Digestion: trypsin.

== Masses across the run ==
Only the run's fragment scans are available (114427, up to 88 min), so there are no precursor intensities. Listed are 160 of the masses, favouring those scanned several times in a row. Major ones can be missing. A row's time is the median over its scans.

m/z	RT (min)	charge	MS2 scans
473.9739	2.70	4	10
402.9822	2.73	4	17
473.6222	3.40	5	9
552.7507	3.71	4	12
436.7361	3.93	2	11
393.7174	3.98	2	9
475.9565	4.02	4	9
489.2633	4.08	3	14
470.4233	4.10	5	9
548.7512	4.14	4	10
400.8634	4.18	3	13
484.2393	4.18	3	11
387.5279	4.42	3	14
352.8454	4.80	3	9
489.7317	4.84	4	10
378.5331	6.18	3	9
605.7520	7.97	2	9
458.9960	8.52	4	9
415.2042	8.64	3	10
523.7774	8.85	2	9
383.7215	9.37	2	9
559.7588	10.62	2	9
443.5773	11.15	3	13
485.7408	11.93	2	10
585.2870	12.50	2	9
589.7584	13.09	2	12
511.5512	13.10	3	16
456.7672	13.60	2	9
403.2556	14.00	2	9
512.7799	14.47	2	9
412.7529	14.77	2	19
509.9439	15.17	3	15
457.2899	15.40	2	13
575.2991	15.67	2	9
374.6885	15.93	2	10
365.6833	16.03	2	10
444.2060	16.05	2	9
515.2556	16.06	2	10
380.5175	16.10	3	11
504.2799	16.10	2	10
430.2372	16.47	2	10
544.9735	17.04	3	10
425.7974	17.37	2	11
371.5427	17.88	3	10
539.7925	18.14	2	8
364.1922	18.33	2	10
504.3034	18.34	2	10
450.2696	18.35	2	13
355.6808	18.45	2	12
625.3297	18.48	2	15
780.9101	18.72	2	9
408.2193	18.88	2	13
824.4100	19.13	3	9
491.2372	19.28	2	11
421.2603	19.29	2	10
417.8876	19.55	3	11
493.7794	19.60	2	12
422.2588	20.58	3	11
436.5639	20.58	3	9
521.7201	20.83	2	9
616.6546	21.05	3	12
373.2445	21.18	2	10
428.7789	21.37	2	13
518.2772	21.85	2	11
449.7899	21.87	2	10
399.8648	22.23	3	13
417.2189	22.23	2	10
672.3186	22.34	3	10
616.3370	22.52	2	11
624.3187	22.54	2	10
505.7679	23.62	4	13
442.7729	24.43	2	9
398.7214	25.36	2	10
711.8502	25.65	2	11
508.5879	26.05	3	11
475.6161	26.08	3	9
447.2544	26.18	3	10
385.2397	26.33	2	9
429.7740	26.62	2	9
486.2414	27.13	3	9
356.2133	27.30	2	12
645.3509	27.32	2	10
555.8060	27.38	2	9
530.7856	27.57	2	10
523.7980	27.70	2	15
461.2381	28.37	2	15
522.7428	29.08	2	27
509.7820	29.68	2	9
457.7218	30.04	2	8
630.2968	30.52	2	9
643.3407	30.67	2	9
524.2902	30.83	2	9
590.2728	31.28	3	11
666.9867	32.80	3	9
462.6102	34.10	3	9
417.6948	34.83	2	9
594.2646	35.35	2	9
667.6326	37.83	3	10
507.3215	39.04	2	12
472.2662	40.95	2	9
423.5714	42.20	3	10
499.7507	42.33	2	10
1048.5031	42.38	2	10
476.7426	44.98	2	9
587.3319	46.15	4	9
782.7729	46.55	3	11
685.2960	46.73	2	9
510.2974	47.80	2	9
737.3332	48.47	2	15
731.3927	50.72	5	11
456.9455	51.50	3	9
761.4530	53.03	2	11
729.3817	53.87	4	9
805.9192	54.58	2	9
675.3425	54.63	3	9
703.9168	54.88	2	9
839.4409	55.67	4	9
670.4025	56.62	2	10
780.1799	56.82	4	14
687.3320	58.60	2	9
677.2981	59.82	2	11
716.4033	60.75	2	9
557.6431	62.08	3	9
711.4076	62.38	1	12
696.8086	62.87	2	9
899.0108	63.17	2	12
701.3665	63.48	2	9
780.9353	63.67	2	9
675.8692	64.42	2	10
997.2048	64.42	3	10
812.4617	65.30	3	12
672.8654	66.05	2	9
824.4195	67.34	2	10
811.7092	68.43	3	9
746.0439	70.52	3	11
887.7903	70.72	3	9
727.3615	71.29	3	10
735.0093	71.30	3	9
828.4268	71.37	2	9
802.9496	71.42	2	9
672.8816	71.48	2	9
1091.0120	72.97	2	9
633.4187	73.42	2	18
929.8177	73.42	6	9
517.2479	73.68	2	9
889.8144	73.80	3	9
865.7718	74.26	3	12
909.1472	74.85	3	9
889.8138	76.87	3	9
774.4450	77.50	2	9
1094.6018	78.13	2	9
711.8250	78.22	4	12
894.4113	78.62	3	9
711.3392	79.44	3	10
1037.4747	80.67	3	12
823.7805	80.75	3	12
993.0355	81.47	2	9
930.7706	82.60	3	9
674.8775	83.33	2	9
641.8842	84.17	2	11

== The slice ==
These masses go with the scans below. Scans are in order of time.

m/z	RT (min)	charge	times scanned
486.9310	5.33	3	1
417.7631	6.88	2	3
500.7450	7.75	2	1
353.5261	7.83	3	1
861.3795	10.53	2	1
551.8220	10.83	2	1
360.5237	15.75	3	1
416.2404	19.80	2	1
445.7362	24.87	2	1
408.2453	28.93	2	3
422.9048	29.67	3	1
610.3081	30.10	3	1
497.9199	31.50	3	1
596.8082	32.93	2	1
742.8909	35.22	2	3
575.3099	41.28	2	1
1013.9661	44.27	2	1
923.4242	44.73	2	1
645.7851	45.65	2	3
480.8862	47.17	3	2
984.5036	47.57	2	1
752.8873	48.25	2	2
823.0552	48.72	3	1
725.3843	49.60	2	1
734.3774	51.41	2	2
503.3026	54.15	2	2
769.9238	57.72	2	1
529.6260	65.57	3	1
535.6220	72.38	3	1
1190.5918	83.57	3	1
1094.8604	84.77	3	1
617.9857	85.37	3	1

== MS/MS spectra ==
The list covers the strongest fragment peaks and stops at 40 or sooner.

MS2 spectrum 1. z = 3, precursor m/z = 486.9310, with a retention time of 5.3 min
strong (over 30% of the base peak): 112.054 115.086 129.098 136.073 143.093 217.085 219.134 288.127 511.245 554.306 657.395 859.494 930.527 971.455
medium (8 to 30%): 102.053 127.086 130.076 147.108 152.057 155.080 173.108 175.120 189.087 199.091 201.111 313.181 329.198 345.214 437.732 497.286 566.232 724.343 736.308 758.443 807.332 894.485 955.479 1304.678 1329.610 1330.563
Suggested sequence: AASEAVATTPSKPTK [0.90]
Assigned peaks: 657.395 -> y6; 115.086 -> a2; 930.527 -> y9; 859.494 -> y8; 329.198 -> y6++; 758.443 -> y7; 345.214 -> y3

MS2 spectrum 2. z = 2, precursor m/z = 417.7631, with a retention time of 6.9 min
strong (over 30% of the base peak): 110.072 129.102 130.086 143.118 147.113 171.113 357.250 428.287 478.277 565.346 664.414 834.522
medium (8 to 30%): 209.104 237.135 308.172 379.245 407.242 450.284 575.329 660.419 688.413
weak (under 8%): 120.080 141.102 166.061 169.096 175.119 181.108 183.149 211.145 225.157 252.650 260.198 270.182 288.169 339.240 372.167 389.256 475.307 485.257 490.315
Suggested sequence: GLVHAPIK [0.99]
Assigned peaks: 565.346 -> y5; 664.414 -> y6; 143.118 -> a2; 834.522 -> precursor; 357.250 -> y3; 147.113 -> y1; 478.277 -> b5; 428.287 -> y4; 130.086 -> y1-NH3; 129.102 -> y1-H2O; 110.072 -> imm. H; 171.113 -> b2; 575.329 -> b6; 688.413 -> b7; 209.104 -> internal-HA; 308.172 -> internal-VHA; 407.242 -> b4; 660.419 -> a7; 237.135 -> internal-VH; 450.284 -> a5; 379.245 -> a4; 260.198 -> y2; 211.145 -> internal-PI; 389.256 -> y7++; 288.169 -> b6++; 339.240 -> y3-H2O; 181.108 -> internal-HA-CO; 270.182 -> b3; 169.096 -> internal-AP; 141.102 -> internal-AP-CO; 183.149 -> internal-PI-CO

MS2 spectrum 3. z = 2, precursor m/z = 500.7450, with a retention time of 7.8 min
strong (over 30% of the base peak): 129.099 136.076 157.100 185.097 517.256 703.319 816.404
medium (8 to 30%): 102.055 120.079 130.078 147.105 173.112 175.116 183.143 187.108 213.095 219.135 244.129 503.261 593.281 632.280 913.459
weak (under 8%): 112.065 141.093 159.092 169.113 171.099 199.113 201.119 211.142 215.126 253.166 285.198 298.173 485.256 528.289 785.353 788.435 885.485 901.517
Suggested sequence: SPIADPNMR [0.90]
Assigned peaks: 517.256 -> y4; 703.319 -> y6; 157.100 -> a2; 816.404 -> y7; 632.280 -> y5; 175.116 -> y1; 913.459 -> y8; 211.142 -> internal-PI; 298.173 -> b3

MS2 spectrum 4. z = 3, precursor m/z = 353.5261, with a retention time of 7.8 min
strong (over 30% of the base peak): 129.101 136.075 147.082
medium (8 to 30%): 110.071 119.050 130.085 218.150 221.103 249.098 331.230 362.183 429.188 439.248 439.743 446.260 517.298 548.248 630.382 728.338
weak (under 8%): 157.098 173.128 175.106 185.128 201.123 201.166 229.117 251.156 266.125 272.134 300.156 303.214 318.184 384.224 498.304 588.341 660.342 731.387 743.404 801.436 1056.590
Suggested sequence: YQHLADLAK [0.99]
Assigned peaks: 136.075 -> imm. Y; 129.101 -> y1-H2O; 110.071 -> imm. H; 130.085 -> y1-NH3; 517.298 -> y5; 630.382 -> y6; 439.743 -> y8-NH3++; 218.150 -> y2; 429.188 -> b3; 439.248 -> y8-H2O++; 331.230 -> y3; 446.260 -> y4; 728.338 -> b6; 300.156 -> internal-LAD; 201.123 -> y2-NH3; 384.224 -> y7++; 229.117 -> internal-DL; 266.125 -> internal-QH; 185.128 -> internal-LA

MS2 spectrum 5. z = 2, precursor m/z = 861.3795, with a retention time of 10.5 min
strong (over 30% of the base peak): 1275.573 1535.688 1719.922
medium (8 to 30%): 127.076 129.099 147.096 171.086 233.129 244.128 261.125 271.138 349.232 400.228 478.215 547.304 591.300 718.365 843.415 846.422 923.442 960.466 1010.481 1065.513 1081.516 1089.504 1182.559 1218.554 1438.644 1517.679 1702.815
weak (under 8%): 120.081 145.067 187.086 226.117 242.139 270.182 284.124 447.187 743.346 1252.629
Suggested sequence: ADPYGEENQGNFPQR [0.99]
Assigned peaks: 1275.573 -> y11; 1535.688 -> y13; 400.228 -> y3; 718.365 -> y6; 233.129 -> internal-PY-CO; 1089.504 -> y9; 960.466 -> y8; 1218.554 -> y10; 1517.679 -> y13-H2O; 1438.644 -> y12; 846.422 -> y7; 261.125 -> internal-PY; 547.304 -> y4; 447.187 -> b4; 120.081 -> imm. F; 226.117 -> internal-PQ; 284.124 -> b3

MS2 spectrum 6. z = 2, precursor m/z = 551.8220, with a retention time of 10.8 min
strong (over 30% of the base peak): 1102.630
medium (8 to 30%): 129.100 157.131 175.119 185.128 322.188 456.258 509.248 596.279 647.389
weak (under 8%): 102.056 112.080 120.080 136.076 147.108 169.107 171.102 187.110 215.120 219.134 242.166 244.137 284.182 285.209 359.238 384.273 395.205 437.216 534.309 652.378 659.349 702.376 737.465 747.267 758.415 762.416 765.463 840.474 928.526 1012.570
Suggested sequence: ALRDPVIYR [0.99]
Assigned peaks: 647.389 -> y5; 175.119 -> y1; 456.258 -> b4; 185.128 -> b2; 765.463 -> b7; 136.076 -> imm. Y; 652.378 -> b6; 762.416 -> y6; 928.526 -> b8; 737.465 -> a7

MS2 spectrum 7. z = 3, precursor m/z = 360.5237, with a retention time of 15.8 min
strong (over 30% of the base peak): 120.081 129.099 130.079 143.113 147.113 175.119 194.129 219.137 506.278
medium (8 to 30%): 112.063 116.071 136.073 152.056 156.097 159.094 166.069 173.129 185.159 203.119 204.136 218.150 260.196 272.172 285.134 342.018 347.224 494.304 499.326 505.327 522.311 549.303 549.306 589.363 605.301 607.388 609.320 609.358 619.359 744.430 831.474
Suggested sequence: M[Oxidation]TSHLFSLK [0.98]
Assigned peaks: 147.113 -> y1; 120.081 -> imm. F; 831.474 -> y7; 347.224 -> y3; 607.388 -> y5; 589.363 -> y5-H2O; 260.196 -> y2; 494.304 -> y4; 744.430 -> y6

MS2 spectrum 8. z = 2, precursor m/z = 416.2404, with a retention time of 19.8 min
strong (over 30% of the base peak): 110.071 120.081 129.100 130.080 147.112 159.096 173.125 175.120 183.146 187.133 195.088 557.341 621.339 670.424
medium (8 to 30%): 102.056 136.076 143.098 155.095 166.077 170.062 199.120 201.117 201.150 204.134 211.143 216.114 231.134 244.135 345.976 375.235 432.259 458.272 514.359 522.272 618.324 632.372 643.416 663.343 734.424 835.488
Suggested sequence: PIVM[Oxidation]VTR [0.99]
Assigned peaks: 557.341 -> y5-CH4SO; 621.339 -> y5; 175.120 -> y1; 670.424 -> y6-CH4SO; 211.143 -> b2; 734.424 -> y6; 458.272 -> y4-CH4SO; 522.272 -> y4; 375.235 -> y3

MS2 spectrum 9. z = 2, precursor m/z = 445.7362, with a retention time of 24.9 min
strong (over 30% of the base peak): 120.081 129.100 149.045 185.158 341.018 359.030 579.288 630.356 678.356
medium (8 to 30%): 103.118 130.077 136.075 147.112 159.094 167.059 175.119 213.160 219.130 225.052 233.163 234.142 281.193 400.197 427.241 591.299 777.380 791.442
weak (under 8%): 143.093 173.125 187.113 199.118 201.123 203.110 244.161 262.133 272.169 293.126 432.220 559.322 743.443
Suggested sequence: IWDLESK [0.75]
Assigned peaks: 147.112 -> y1; 777.380 -> y6; 591.299 -> y5; 159.094 -> imm. W; 234.142 -> y2

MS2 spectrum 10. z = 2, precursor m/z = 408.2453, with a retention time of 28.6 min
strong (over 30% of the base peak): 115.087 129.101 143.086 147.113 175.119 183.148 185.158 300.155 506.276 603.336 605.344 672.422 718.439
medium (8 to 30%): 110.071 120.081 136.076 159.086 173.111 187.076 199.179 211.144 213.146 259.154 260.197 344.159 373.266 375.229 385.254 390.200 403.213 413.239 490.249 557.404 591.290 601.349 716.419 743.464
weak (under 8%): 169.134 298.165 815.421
Relative to scan 8, the neutral mass is about 15.99 Da lighter. The peaks in common include that scan's b2 and y1. Moved by the same mass: scan 8's y4 to 506.276, y5 to 605.344.
Suggested sequence: PIVMVTR [0.95]
Assigned peaks: 605.344 -> y5; 183.148 -> a2; 175.119 -> y1; 506.276 -> y4; 211.144 -> b2

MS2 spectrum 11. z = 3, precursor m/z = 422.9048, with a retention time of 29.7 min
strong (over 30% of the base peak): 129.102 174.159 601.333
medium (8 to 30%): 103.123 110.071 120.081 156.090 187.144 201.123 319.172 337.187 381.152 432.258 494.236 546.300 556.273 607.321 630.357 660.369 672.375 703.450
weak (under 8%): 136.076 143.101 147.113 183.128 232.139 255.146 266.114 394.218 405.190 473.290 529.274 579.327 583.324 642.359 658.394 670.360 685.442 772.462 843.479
Suggested sequence: DQHLIINISGR picked at isotope +1 [0.99]
Assigned peaks: 319.172 -> y3; 494.236 -> b4; 607.321 -> b5; 546.300 -> y5; 381.152 -> b3; 110.071 -> imm. H; 432.258 -> y4; 529.274 -> y5-NH3; 772.462 -> y7; 579.327 -> a5; 642.359 -> y6-NH3; 232.139 -> y2

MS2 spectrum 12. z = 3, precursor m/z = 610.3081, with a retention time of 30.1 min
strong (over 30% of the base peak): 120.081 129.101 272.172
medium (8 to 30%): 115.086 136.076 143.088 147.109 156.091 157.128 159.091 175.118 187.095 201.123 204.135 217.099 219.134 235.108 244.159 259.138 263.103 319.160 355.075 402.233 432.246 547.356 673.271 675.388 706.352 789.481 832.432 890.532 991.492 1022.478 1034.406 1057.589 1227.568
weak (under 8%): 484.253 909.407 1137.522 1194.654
Suggested sequence: FDGEVSHDGK[Formyl]ALIIDGK [0.35]
Assigned peaks: 120.081 -> imm. F; 204.135 -> y2; 319.160 -> y3; 235.108 -> a2; 432.246 -> y4; 1057.589 -> y10; 263.103 -> b2; 1194.654 -> y11

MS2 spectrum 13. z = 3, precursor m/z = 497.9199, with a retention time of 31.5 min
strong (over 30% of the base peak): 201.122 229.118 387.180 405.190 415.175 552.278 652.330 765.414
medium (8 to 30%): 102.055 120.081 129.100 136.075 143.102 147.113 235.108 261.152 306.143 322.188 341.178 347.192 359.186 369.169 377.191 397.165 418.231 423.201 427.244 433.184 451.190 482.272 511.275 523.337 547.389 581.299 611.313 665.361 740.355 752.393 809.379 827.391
Suggested sequence: DRPIEESLTEFR [0.99]
Assigned peaks: 552.278 -> y4; 405.190 -> b7-H2O++; 611.313 -> b5; 120.081 -> imm. F; 322.188 -> y2; 102.055 -> imm. E; 827.391 -> b7; 809.379 -> b7-H2O; 740.355 -> b6; 482.272 -> b4; 752.393 -> y6; 665.361 -> y5

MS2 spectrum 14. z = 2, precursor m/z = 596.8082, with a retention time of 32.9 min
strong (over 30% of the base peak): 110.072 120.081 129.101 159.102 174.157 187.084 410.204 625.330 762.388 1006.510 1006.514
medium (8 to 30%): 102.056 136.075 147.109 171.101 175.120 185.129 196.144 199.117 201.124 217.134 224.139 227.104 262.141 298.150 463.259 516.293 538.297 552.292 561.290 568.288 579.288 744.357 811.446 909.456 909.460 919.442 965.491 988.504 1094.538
Suggested sequence: SVPFHSSYLR [0.99]
Assigned peaks: 762.388 -> y6; 625.330 -> y5; 1006.510 -> y8; 110.072 -> imm. H; 120.081 -> imm. F; 136.075 -> imm. Y; 568.288 -> b5; 175.120 -> y1; 909.456 -> y7; 538.297 -> y4; 988.504 -> y8-H2O

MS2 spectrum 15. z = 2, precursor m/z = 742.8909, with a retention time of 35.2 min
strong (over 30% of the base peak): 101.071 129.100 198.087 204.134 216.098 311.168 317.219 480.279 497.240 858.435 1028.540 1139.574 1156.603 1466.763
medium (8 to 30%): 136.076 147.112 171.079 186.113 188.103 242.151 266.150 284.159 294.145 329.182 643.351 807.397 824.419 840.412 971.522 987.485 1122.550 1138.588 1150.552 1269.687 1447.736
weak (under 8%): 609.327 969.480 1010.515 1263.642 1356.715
Suggested sequence: QSIQGLNTYYLGK [0.99]
Assigned peaks: 1028.540 -> y9; 204.134 -> y2; 1139.574 -> y10-NH3; 858.435 -> y7; 480.279 -> y4; 497.240 -> b5-NH3; 1156.603 -> y10; 317.219 -> y3; 311.168 -> b3-H2O; 216.098 -> b2; 198.087 -> b2-H2O; 101.071 -> a1; 136.076 -> imm. Y; 329.182 -> b3; 643.351 -> y5; 1150.552 -> b10-H2O; 1269.687 -> y11; 971.522 -> y8; 824.419 -> b8-H2O; 1138.588 -> y10-H2O; 987.485 -> b9-H2O; 188.103 -> a2; 147.112 -> y1; 242.151 -> internal-IQ; 1263.642 -> b11-H2O; 1356.715 -> y12

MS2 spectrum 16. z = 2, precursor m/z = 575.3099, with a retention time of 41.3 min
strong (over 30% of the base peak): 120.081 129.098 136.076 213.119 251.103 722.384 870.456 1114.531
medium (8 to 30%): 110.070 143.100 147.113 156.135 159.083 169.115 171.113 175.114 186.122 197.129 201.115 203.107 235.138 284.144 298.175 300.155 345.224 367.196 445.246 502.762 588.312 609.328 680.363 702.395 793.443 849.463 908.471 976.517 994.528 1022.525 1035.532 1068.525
Suggested sequence: GALDLAIEYGK [0.99]
Assigned peaks: 136.076 -> imm. Y; 908.471 -> y8; 680.363 -> y6; 367.196 -> y3; 186.122 -> y2-H2O; 609.328 -> y5; 147.113 -> y1; 793.443 -> y7; 502.762 -> y9-NH3++

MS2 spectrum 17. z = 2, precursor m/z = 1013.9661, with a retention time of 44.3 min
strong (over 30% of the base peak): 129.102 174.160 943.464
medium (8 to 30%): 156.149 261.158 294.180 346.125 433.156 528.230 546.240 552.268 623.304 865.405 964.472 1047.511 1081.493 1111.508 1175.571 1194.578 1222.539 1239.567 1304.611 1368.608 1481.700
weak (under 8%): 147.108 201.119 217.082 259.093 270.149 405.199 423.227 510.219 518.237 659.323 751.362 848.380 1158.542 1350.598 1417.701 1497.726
Suggested sequence: LSSEEIEQM[Oxidation]VNQAEEFK [0.99]
Assigned peaks: 129.102 -> y1-H2O; 865.405 -> y7; 1368.608 -> y11; 1304.611 -> y11-CH4SO; 964.472 -> y8; 1111.508 -> y9; 623.304 -> y5; 1239.567 -> y10; 546.240 -> b5; 346.125 -> internal-SEE; 294.180 -> y2; 1047.511 -> y9-CH4SO; 433.156 -> internal-SSEE; 1175.571 -> y10-CH4SO; 552.268 -> y4; 528.230 -> b5-H2O; 1222.539 -> y10-NH3; 1481.700 -> y12; 751.362 -> y6; 1417.701 -> y12-CH4SO; 1350.598 -> y11-H2O; 848.380 -> y7-NH3; 423.227 -> y3; 659.323 -> b6

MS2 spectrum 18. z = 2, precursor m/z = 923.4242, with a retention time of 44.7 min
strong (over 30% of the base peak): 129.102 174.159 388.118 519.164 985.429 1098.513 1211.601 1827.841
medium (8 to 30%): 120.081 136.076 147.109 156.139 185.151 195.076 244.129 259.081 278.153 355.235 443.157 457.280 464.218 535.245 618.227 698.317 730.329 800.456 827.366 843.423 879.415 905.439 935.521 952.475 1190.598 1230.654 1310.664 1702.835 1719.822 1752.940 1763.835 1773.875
Suggested sequence: QM[Oxidation]EMVILGTEYAGEMK [0.85]; else QMEM[Oxidation]VILGTEYAGEMK [0.15]
Assigned peaks, assuming the first: 129.102 -> y1-H2O; 985.429 -> y9; 1098.513 -> y10; 1211.601 -> y11; 388.118 -> b3-NH3; 618.227 -> b5-NH3; 1310.664 -> y12; 464.218 -> y4; 698.317 -> y6; 457.280 -> internal-MVIL; 730.329 -> b6-H2O; 136.076 -> imm. Y; 827.366 -> y7; 278.153 -> y2

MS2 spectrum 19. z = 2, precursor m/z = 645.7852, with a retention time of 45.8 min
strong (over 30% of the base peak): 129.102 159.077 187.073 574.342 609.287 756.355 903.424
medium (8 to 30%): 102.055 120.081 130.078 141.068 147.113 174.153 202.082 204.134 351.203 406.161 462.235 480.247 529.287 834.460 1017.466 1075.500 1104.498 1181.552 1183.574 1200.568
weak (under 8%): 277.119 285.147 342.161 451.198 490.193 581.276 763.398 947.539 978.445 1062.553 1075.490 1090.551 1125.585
Suggested sequence: GESNFFEEFGK [0.99]
Assigned peaks: 756.355 -> y6; 129.102 -> y1-H2O; 903.424 -> y7; 187.073 -> b2; 609.287 -> y5; 159.077 -> a2; 351.203 -> y3; 204.134 -> y2; 120.081 -> imm. F; 1104.498 -> y9; 480.247 -> y4; 202.082 -> internal-SN; 1017.466 -> y8; 147.113 -> y1; 462.235 -> y4-H2O; 406.161 -> internal-FEE; 102.055 -> imm. E; 277.119 -> internal-FE

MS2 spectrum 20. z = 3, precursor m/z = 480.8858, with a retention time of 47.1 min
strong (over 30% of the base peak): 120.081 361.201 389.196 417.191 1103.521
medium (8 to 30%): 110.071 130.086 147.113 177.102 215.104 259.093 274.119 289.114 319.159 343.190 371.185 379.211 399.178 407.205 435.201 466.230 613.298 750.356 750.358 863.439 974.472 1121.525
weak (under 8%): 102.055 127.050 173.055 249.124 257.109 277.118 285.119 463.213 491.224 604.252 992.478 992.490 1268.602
Suggested sequence: DGFEEIHFFGDK [0.99]
Assigned peaks: 120.081 -> imm. F; 1103.521 -> y9-H2O; 750.356 -> y6; 613.298 -> y5; 1121.525 -> y9; 863.439 -> y7; 466.230 -> y4; 110.071 -> imm. H; 147.113 -> y1; 974.472 -> y8-H2O; 130.086 -> y1-NH3; 259.093 -> internal-EE; 319.159 -> y3; 249.124 -> internal-FE-CO; 173.055 -> b2; 992.478 -> y8; 277.118 -> internal-FE; 1268.602 -> y10; 102.055 -> imm. E

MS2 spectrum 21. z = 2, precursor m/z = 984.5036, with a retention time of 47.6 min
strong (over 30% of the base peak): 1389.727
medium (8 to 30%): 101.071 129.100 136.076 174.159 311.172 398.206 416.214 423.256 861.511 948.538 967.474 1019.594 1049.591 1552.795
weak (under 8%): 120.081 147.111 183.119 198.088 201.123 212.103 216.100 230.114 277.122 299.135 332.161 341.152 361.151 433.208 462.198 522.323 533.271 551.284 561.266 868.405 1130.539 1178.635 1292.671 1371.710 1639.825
Suggested sequence: VTQSYPNETSPLEVYLK [0.99]
Assigned peaks: 1389.727 -> y12; 861.511 -> y7; 398.206 -> b4-H2O; 948.538 -> y8; 1049.591 -> y9; 1552.795 -> y13; 416.214 -> b4; 136.076 -> imm. Y; 311.172 -> b3-H2O; 101.071 -> imm. Q; 423.256 -> y3; 230.114 -> internal-TQ; 198.088 -> internal-QS-H2O; 1292.671 -> y11; 1178.635 -> y10; 561.266 -> b5-H2O; 1371.710 -> y12-H2O; 462.198 -> internal-SYPN; 216.100 -> internal-QS; 522.323 -> y4; 212.103 -> internal-PN; 147.111 -> y1; 201.123 -> b2; 1639.825 -> y14

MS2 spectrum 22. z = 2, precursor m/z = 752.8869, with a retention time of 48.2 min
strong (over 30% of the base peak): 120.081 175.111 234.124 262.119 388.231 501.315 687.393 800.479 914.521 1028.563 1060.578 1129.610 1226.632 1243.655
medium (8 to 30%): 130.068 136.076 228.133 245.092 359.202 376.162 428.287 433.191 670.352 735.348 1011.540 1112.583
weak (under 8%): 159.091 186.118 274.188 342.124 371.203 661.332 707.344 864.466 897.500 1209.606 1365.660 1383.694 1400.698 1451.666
Suggested sequence: NFNTNNLWINVR [0.99]
Assigned peaks: 687.393 -> y5; 1243.655 -> y10; 234.124 -> a2; 1129.610 -> y9; 1028.563 -> y8; 501.315 -> y4; 914.521 -> y7; 800.479 -> y6; 120.081 -> imm. F; 388.231 -> y3; 1226.632 -> y10-NH3; 262.119 -> b2; 228.133 -> internal-NL; 1112.583 -> y9-NH3; 376.162 -> b3; 245.092 -> b2-NH3; 1011.540 -> y8-NH3; 274.188 -> y2; 371.203 -> y3-NH3; 897.500 -> y7-NH3; 159.091 -> imm. W

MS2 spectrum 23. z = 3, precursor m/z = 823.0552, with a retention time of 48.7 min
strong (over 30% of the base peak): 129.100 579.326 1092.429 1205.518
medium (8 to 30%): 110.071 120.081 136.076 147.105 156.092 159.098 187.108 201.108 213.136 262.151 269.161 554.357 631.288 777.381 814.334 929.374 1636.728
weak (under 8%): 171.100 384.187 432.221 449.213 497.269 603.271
Suggested sequence: VSSADTGVIFGNIIYDGGHGEDSR picked at isotope +1 [0.90]
Assigned peaks: 1092.429 -> y10; 1205.518 -> y11; 814.334 -> y8; 120.081 -> imm. F; 262.151 -> y2; 1636.728 -> y15; 929.374 -> y9; 136.076 -> imm. Y; 110.071 -> imm. H; 187.108 -> b2; 603.271 -> y11++

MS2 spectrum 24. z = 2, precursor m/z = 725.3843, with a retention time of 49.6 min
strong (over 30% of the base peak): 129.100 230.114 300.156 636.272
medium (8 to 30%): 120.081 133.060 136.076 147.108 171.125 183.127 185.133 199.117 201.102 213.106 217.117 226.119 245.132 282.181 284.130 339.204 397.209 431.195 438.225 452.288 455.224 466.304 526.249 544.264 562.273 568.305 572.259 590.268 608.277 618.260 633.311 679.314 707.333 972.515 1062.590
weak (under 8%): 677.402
Suggested sequence: EAITEPLQLPQPN [0.85]
Assigned peaks: 230.114 -> y2; 339.204 -> internal-PLQ; 544.264 -> b5; 455.224 -> y4; 397.209 -> b4-H2O; 452.288 -> internal-PLQL; 526.249 -> b5-H2O; 568.305 -> y5; 133.060 -> y1; 677.402 -> internal-PLQLPQ

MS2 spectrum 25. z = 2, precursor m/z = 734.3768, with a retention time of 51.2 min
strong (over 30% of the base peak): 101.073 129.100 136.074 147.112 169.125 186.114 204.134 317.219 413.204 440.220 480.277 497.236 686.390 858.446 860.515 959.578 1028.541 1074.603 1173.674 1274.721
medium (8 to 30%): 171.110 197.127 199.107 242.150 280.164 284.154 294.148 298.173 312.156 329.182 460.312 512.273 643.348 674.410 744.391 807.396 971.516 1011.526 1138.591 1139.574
Relative to scan 15, this peptide measures about 17.03 Da lighter. Shared peaks include that scan's y1, y2, y3, y4, y5, y7, y8 and y9. Shifted by that mass: scan 15's b3 to 312.156.
Suggested sequence: [Gln->pyro-Glu]-QSIQGLNTYYLGK [0.99]
Assigned peaks: 1028.541 -> y9; 497.236 -> b5; 858.446 -> y7; 204.134 -> y2; 480.277 -> y4; 317.219 -> y3; 147.112 -> y1; 136.074 -> imm. Y; 440.220 -> b4; 643.348 -> y5; 744.391 -> y6; 807.396 -> b8-H2O; 294.148 -> b3-H2O; 1138.591 -> y10-H2O; 329.182 -> internal-SIQ; 312.156 -> b3; 1011.526 -> y9-NH3; 971.516 -> y8; 1139.574 -> y10-NH3; 242.150 -> internal-IQ

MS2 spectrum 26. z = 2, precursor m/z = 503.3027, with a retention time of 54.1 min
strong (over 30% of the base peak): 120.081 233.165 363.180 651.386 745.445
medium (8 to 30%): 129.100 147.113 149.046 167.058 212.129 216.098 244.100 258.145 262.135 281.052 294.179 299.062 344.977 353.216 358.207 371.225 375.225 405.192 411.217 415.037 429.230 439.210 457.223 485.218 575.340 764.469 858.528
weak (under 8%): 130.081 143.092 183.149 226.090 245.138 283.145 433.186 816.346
Suggested sequence: FIGLSILDK [0.99]
Assigned peaks: 745.445 -> y7; 120.081 -> imm. F; 233.165 -> a2; 375.225 -> y3; 429.230 -> internal-SILD; 147.113 -> y1; 575.340 -> y5; 858.528 -> y8; 258.145 -> internal-GLS

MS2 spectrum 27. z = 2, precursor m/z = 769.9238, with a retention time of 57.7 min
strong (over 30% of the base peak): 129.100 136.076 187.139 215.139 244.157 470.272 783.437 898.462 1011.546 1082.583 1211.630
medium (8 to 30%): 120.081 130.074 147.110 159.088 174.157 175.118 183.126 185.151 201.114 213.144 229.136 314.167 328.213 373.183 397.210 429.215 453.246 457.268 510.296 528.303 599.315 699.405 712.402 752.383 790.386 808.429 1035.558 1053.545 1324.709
Suggested sequence: TLLEAIDAIEPPTR [0.99]
Assigned peaks: 470.272 -> y4; 898.462 -> y8; 1082.583 -> y10; 1011.546 -> y9; 215.139 -> b2; 1211.630 -> y11; 783.437 -> y7; 712.402 -> y6; 1324.709 -> y12; 599.315 -> y5; 528.303 -> b5; 453.246 -> y4-NH3; 510.296 -> b5-H2O; 175.118 -> y1; 457.268 -> b4

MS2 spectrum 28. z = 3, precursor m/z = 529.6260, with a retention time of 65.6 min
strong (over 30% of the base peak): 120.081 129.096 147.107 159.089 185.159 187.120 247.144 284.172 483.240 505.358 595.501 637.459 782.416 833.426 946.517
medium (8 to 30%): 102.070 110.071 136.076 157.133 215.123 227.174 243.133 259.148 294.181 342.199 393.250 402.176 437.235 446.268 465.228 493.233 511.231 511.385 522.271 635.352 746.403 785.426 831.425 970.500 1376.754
Suggested sequence: IADVLELSFAMIHK [0.65]
Assigned peaks: 120.081 -> imm. F; 833.426 -> y7; 946.517 -> y8; 284.172 -> y2; 110.071 -> imm. H; 635.352 -> y11-H2O++; 157.133 -> a2; 746.403 -> y6

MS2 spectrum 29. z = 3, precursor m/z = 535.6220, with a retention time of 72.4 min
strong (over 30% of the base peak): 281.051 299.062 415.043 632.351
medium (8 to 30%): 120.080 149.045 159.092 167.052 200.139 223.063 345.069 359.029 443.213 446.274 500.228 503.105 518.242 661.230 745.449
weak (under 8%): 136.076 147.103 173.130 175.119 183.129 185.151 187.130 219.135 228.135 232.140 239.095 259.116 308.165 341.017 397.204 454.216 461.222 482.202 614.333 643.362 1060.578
Suggested sequence: NITDVDSLIWTIGR picked at isotope +2 [0.99]
Assigned peaks: 632.351 -> y5; 446.274 -> y4; 200.139 -> a2; 159.092 -> imm. W; 228.135 -> b2; 175.119 -> y1; 232.140 -> y2; 308.165 -> y5-NH3++; 1060.578 -> y9

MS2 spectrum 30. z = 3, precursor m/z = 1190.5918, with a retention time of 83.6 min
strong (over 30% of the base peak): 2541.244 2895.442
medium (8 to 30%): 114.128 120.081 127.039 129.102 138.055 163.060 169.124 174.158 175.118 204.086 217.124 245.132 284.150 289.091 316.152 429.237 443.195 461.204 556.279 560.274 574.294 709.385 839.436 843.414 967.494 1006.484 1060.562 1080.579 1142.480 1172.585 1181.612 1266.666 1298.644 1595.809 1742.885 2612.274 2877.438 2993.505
Suggested sequence: IMISEVPSVAPEYVYFFNNTSVLQDEVLAHR picked at isotope +2 [0.70]; else IMISEVPSVAPEYVYFFNNTSVIQDEVLAHR picked at isotope +2 [0.20]
Assigned peaks, assuming the first: 2895.442 -> y25; 2541.244 -> y21; 2612.274 -> y22; 245.132 -> b2; 2877.438 -> y25-H2O; 1080.579 -> y9; 429.237 -> internal-ISEV; 574.294 -> b5; 1266.666 -> y11; 461.204 -> internal-MISE; 175.118 -> y1; 839.436 -> y7; 120.081 -> imm. F; 967.494 -> y8; 1595.809 -> y14; 556.279 -> b5-H2O; 1742.885 -> y15; 316.152 -> internal-SEV

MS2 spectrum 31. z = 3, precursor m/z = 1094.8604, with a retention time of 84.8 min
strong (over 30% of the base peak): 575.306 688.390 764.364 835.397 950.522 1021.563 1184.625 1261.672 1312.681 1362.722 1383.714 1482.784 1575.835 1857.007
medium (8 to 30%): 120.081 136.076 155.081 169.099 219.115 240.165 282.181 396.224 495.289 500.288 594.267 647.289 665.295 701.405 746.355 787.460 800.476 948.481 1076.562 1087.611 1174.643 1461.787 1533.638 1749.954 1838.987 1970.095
Suggested sequence: FSPYGTFGTMSGGENPGIVAQYAYVIGELEK [0.90]
Assigned peaks: 1383.714 -> y12; 1021.563 -> y9; 1184.625 -> y10; 575.306 -> y5; 950.522 -> y8; 688.390 -> y6; 1482.784 -> y13; 1312.681 -> y11; 787.460 -> y7; 136.076 -> imm. Y; 120.081 -> imm. F; 1533.638 -> b15; 1749.954 -> y16

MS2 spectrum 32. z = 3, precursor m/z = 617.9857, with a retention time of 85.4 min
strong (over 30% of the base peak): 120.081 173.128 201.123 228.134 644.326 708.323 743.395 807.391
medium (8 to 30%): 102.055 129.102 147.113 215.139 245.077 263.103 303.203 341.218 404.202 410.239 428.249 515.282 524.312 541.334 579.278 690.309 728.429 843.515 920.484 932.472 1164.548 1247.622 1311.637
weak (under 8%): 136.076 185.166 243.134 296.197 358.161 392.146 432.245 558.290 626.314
Suggested sequence: SILNIFDEIVEM[Oxidation]EGVK [0.99]
Assigned peaks: 807.391 -> y7; 173.128 -> a2; 708.323 -> y6; 743.395 -> y7-CH4SO; 120.081 -> imm. F; 228.134 -> internal-LN; 201.123 -> b2; 644.326 -> y6-CH4SO; 579.278 -> y5; 428.249 -> b4; 102.055 -> imm. E; 147.113 -> y1; 541.334 -> b5; 920.484 -> y8; 932.472 -> b8; 515.282 -> y5-CH4SO; 245.077 -> internal-DE; 404.202 -> y7++; 1247.622 -> y11-CH4SO; 129.102 -> y1-H2O; 303.203 -> y3; 1164.548 -> y10; 690.309 -> y6-H2O; 524.312 -> b5-NH3; 410.239 -> b4-H2O; 215.139 -> internal-EI-CO; 263.103 -> internal-FD; 341.218 -> internal-ILN; 432.245 -> y4; 296.197 -> b3-H2O; 392.146 -> internal-FDE; 358.161 -> internal-DEI; 243.134 -> internal-EI

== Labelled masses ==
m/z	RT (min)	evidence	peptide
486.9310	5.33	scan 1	AASEAVATTPSKPTK
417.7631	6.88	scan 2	GLVHAPIK
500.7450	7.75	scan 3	SPIADPNMR
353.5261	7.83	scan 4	YQHLADLAK
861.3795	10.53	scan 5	ADPYGEENQGNFPQR
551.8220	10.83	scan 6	ALRDPVIYR
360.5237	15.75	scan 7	M[Oxidation]TSHLFSLK
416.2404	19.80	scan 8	PIVM[Oxidation]VTR
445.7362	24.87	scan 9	IWDLESK (uncertain)
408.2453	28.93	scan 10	PIVMVTR
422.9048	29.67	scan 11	DQHLIINISGR picked at isotope +1
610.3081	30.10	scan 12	FDGEVSHDGK[Formyl]ALIIDGK (only a guess)
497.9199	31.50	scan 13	DRPIEESLTEFR
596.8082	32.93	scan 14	SVPFHSSYLR
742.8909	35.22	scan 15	QSIQGLNTYYLGK
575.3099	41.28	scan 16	GALDLAIEYGK
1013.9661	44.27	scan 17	LSSEEIEQM[Oxidation]VNQAEEFK
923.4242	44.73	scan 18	QM[Oxidation]EMVILGTEYAGEMK (site uncertain)
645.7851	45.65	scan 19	GESNFFEEFGK
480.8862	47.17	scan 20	DGFEEIHFFGDK
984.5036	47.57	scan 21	VTQSYPNETSPLEVYLK
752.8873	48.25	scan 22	NFNTNNLWINVR
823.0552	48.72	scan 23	VSSADTGVIFGNIIYDGGHGEDSR picked at isotope +1
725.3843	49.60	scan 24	EAITEPLQLPQPN
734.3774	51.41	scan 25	[Gln->pyro-Glu]-QSIQGLNTYYLGK
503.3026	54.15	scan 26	FIGLSILDK
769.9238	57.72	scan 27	TLLEAIDAIEPPTR
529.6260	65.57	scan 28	IADVLELSFAMIHK (uncertain)
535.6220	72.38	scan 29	NITDVDSLIWTIGR picked at isotope +2
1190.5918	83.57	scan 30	IMISEVPSVAPEYVYFFNNTSVLQDEVLAHR picked at isotope +2 (I or L uncertain)
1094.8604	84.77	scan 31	FSPYGTFGTMSGGENPGIVAQYAYVIGELEK
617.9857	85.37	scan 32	SILNIFDEIVEM[Oxidation]EGVK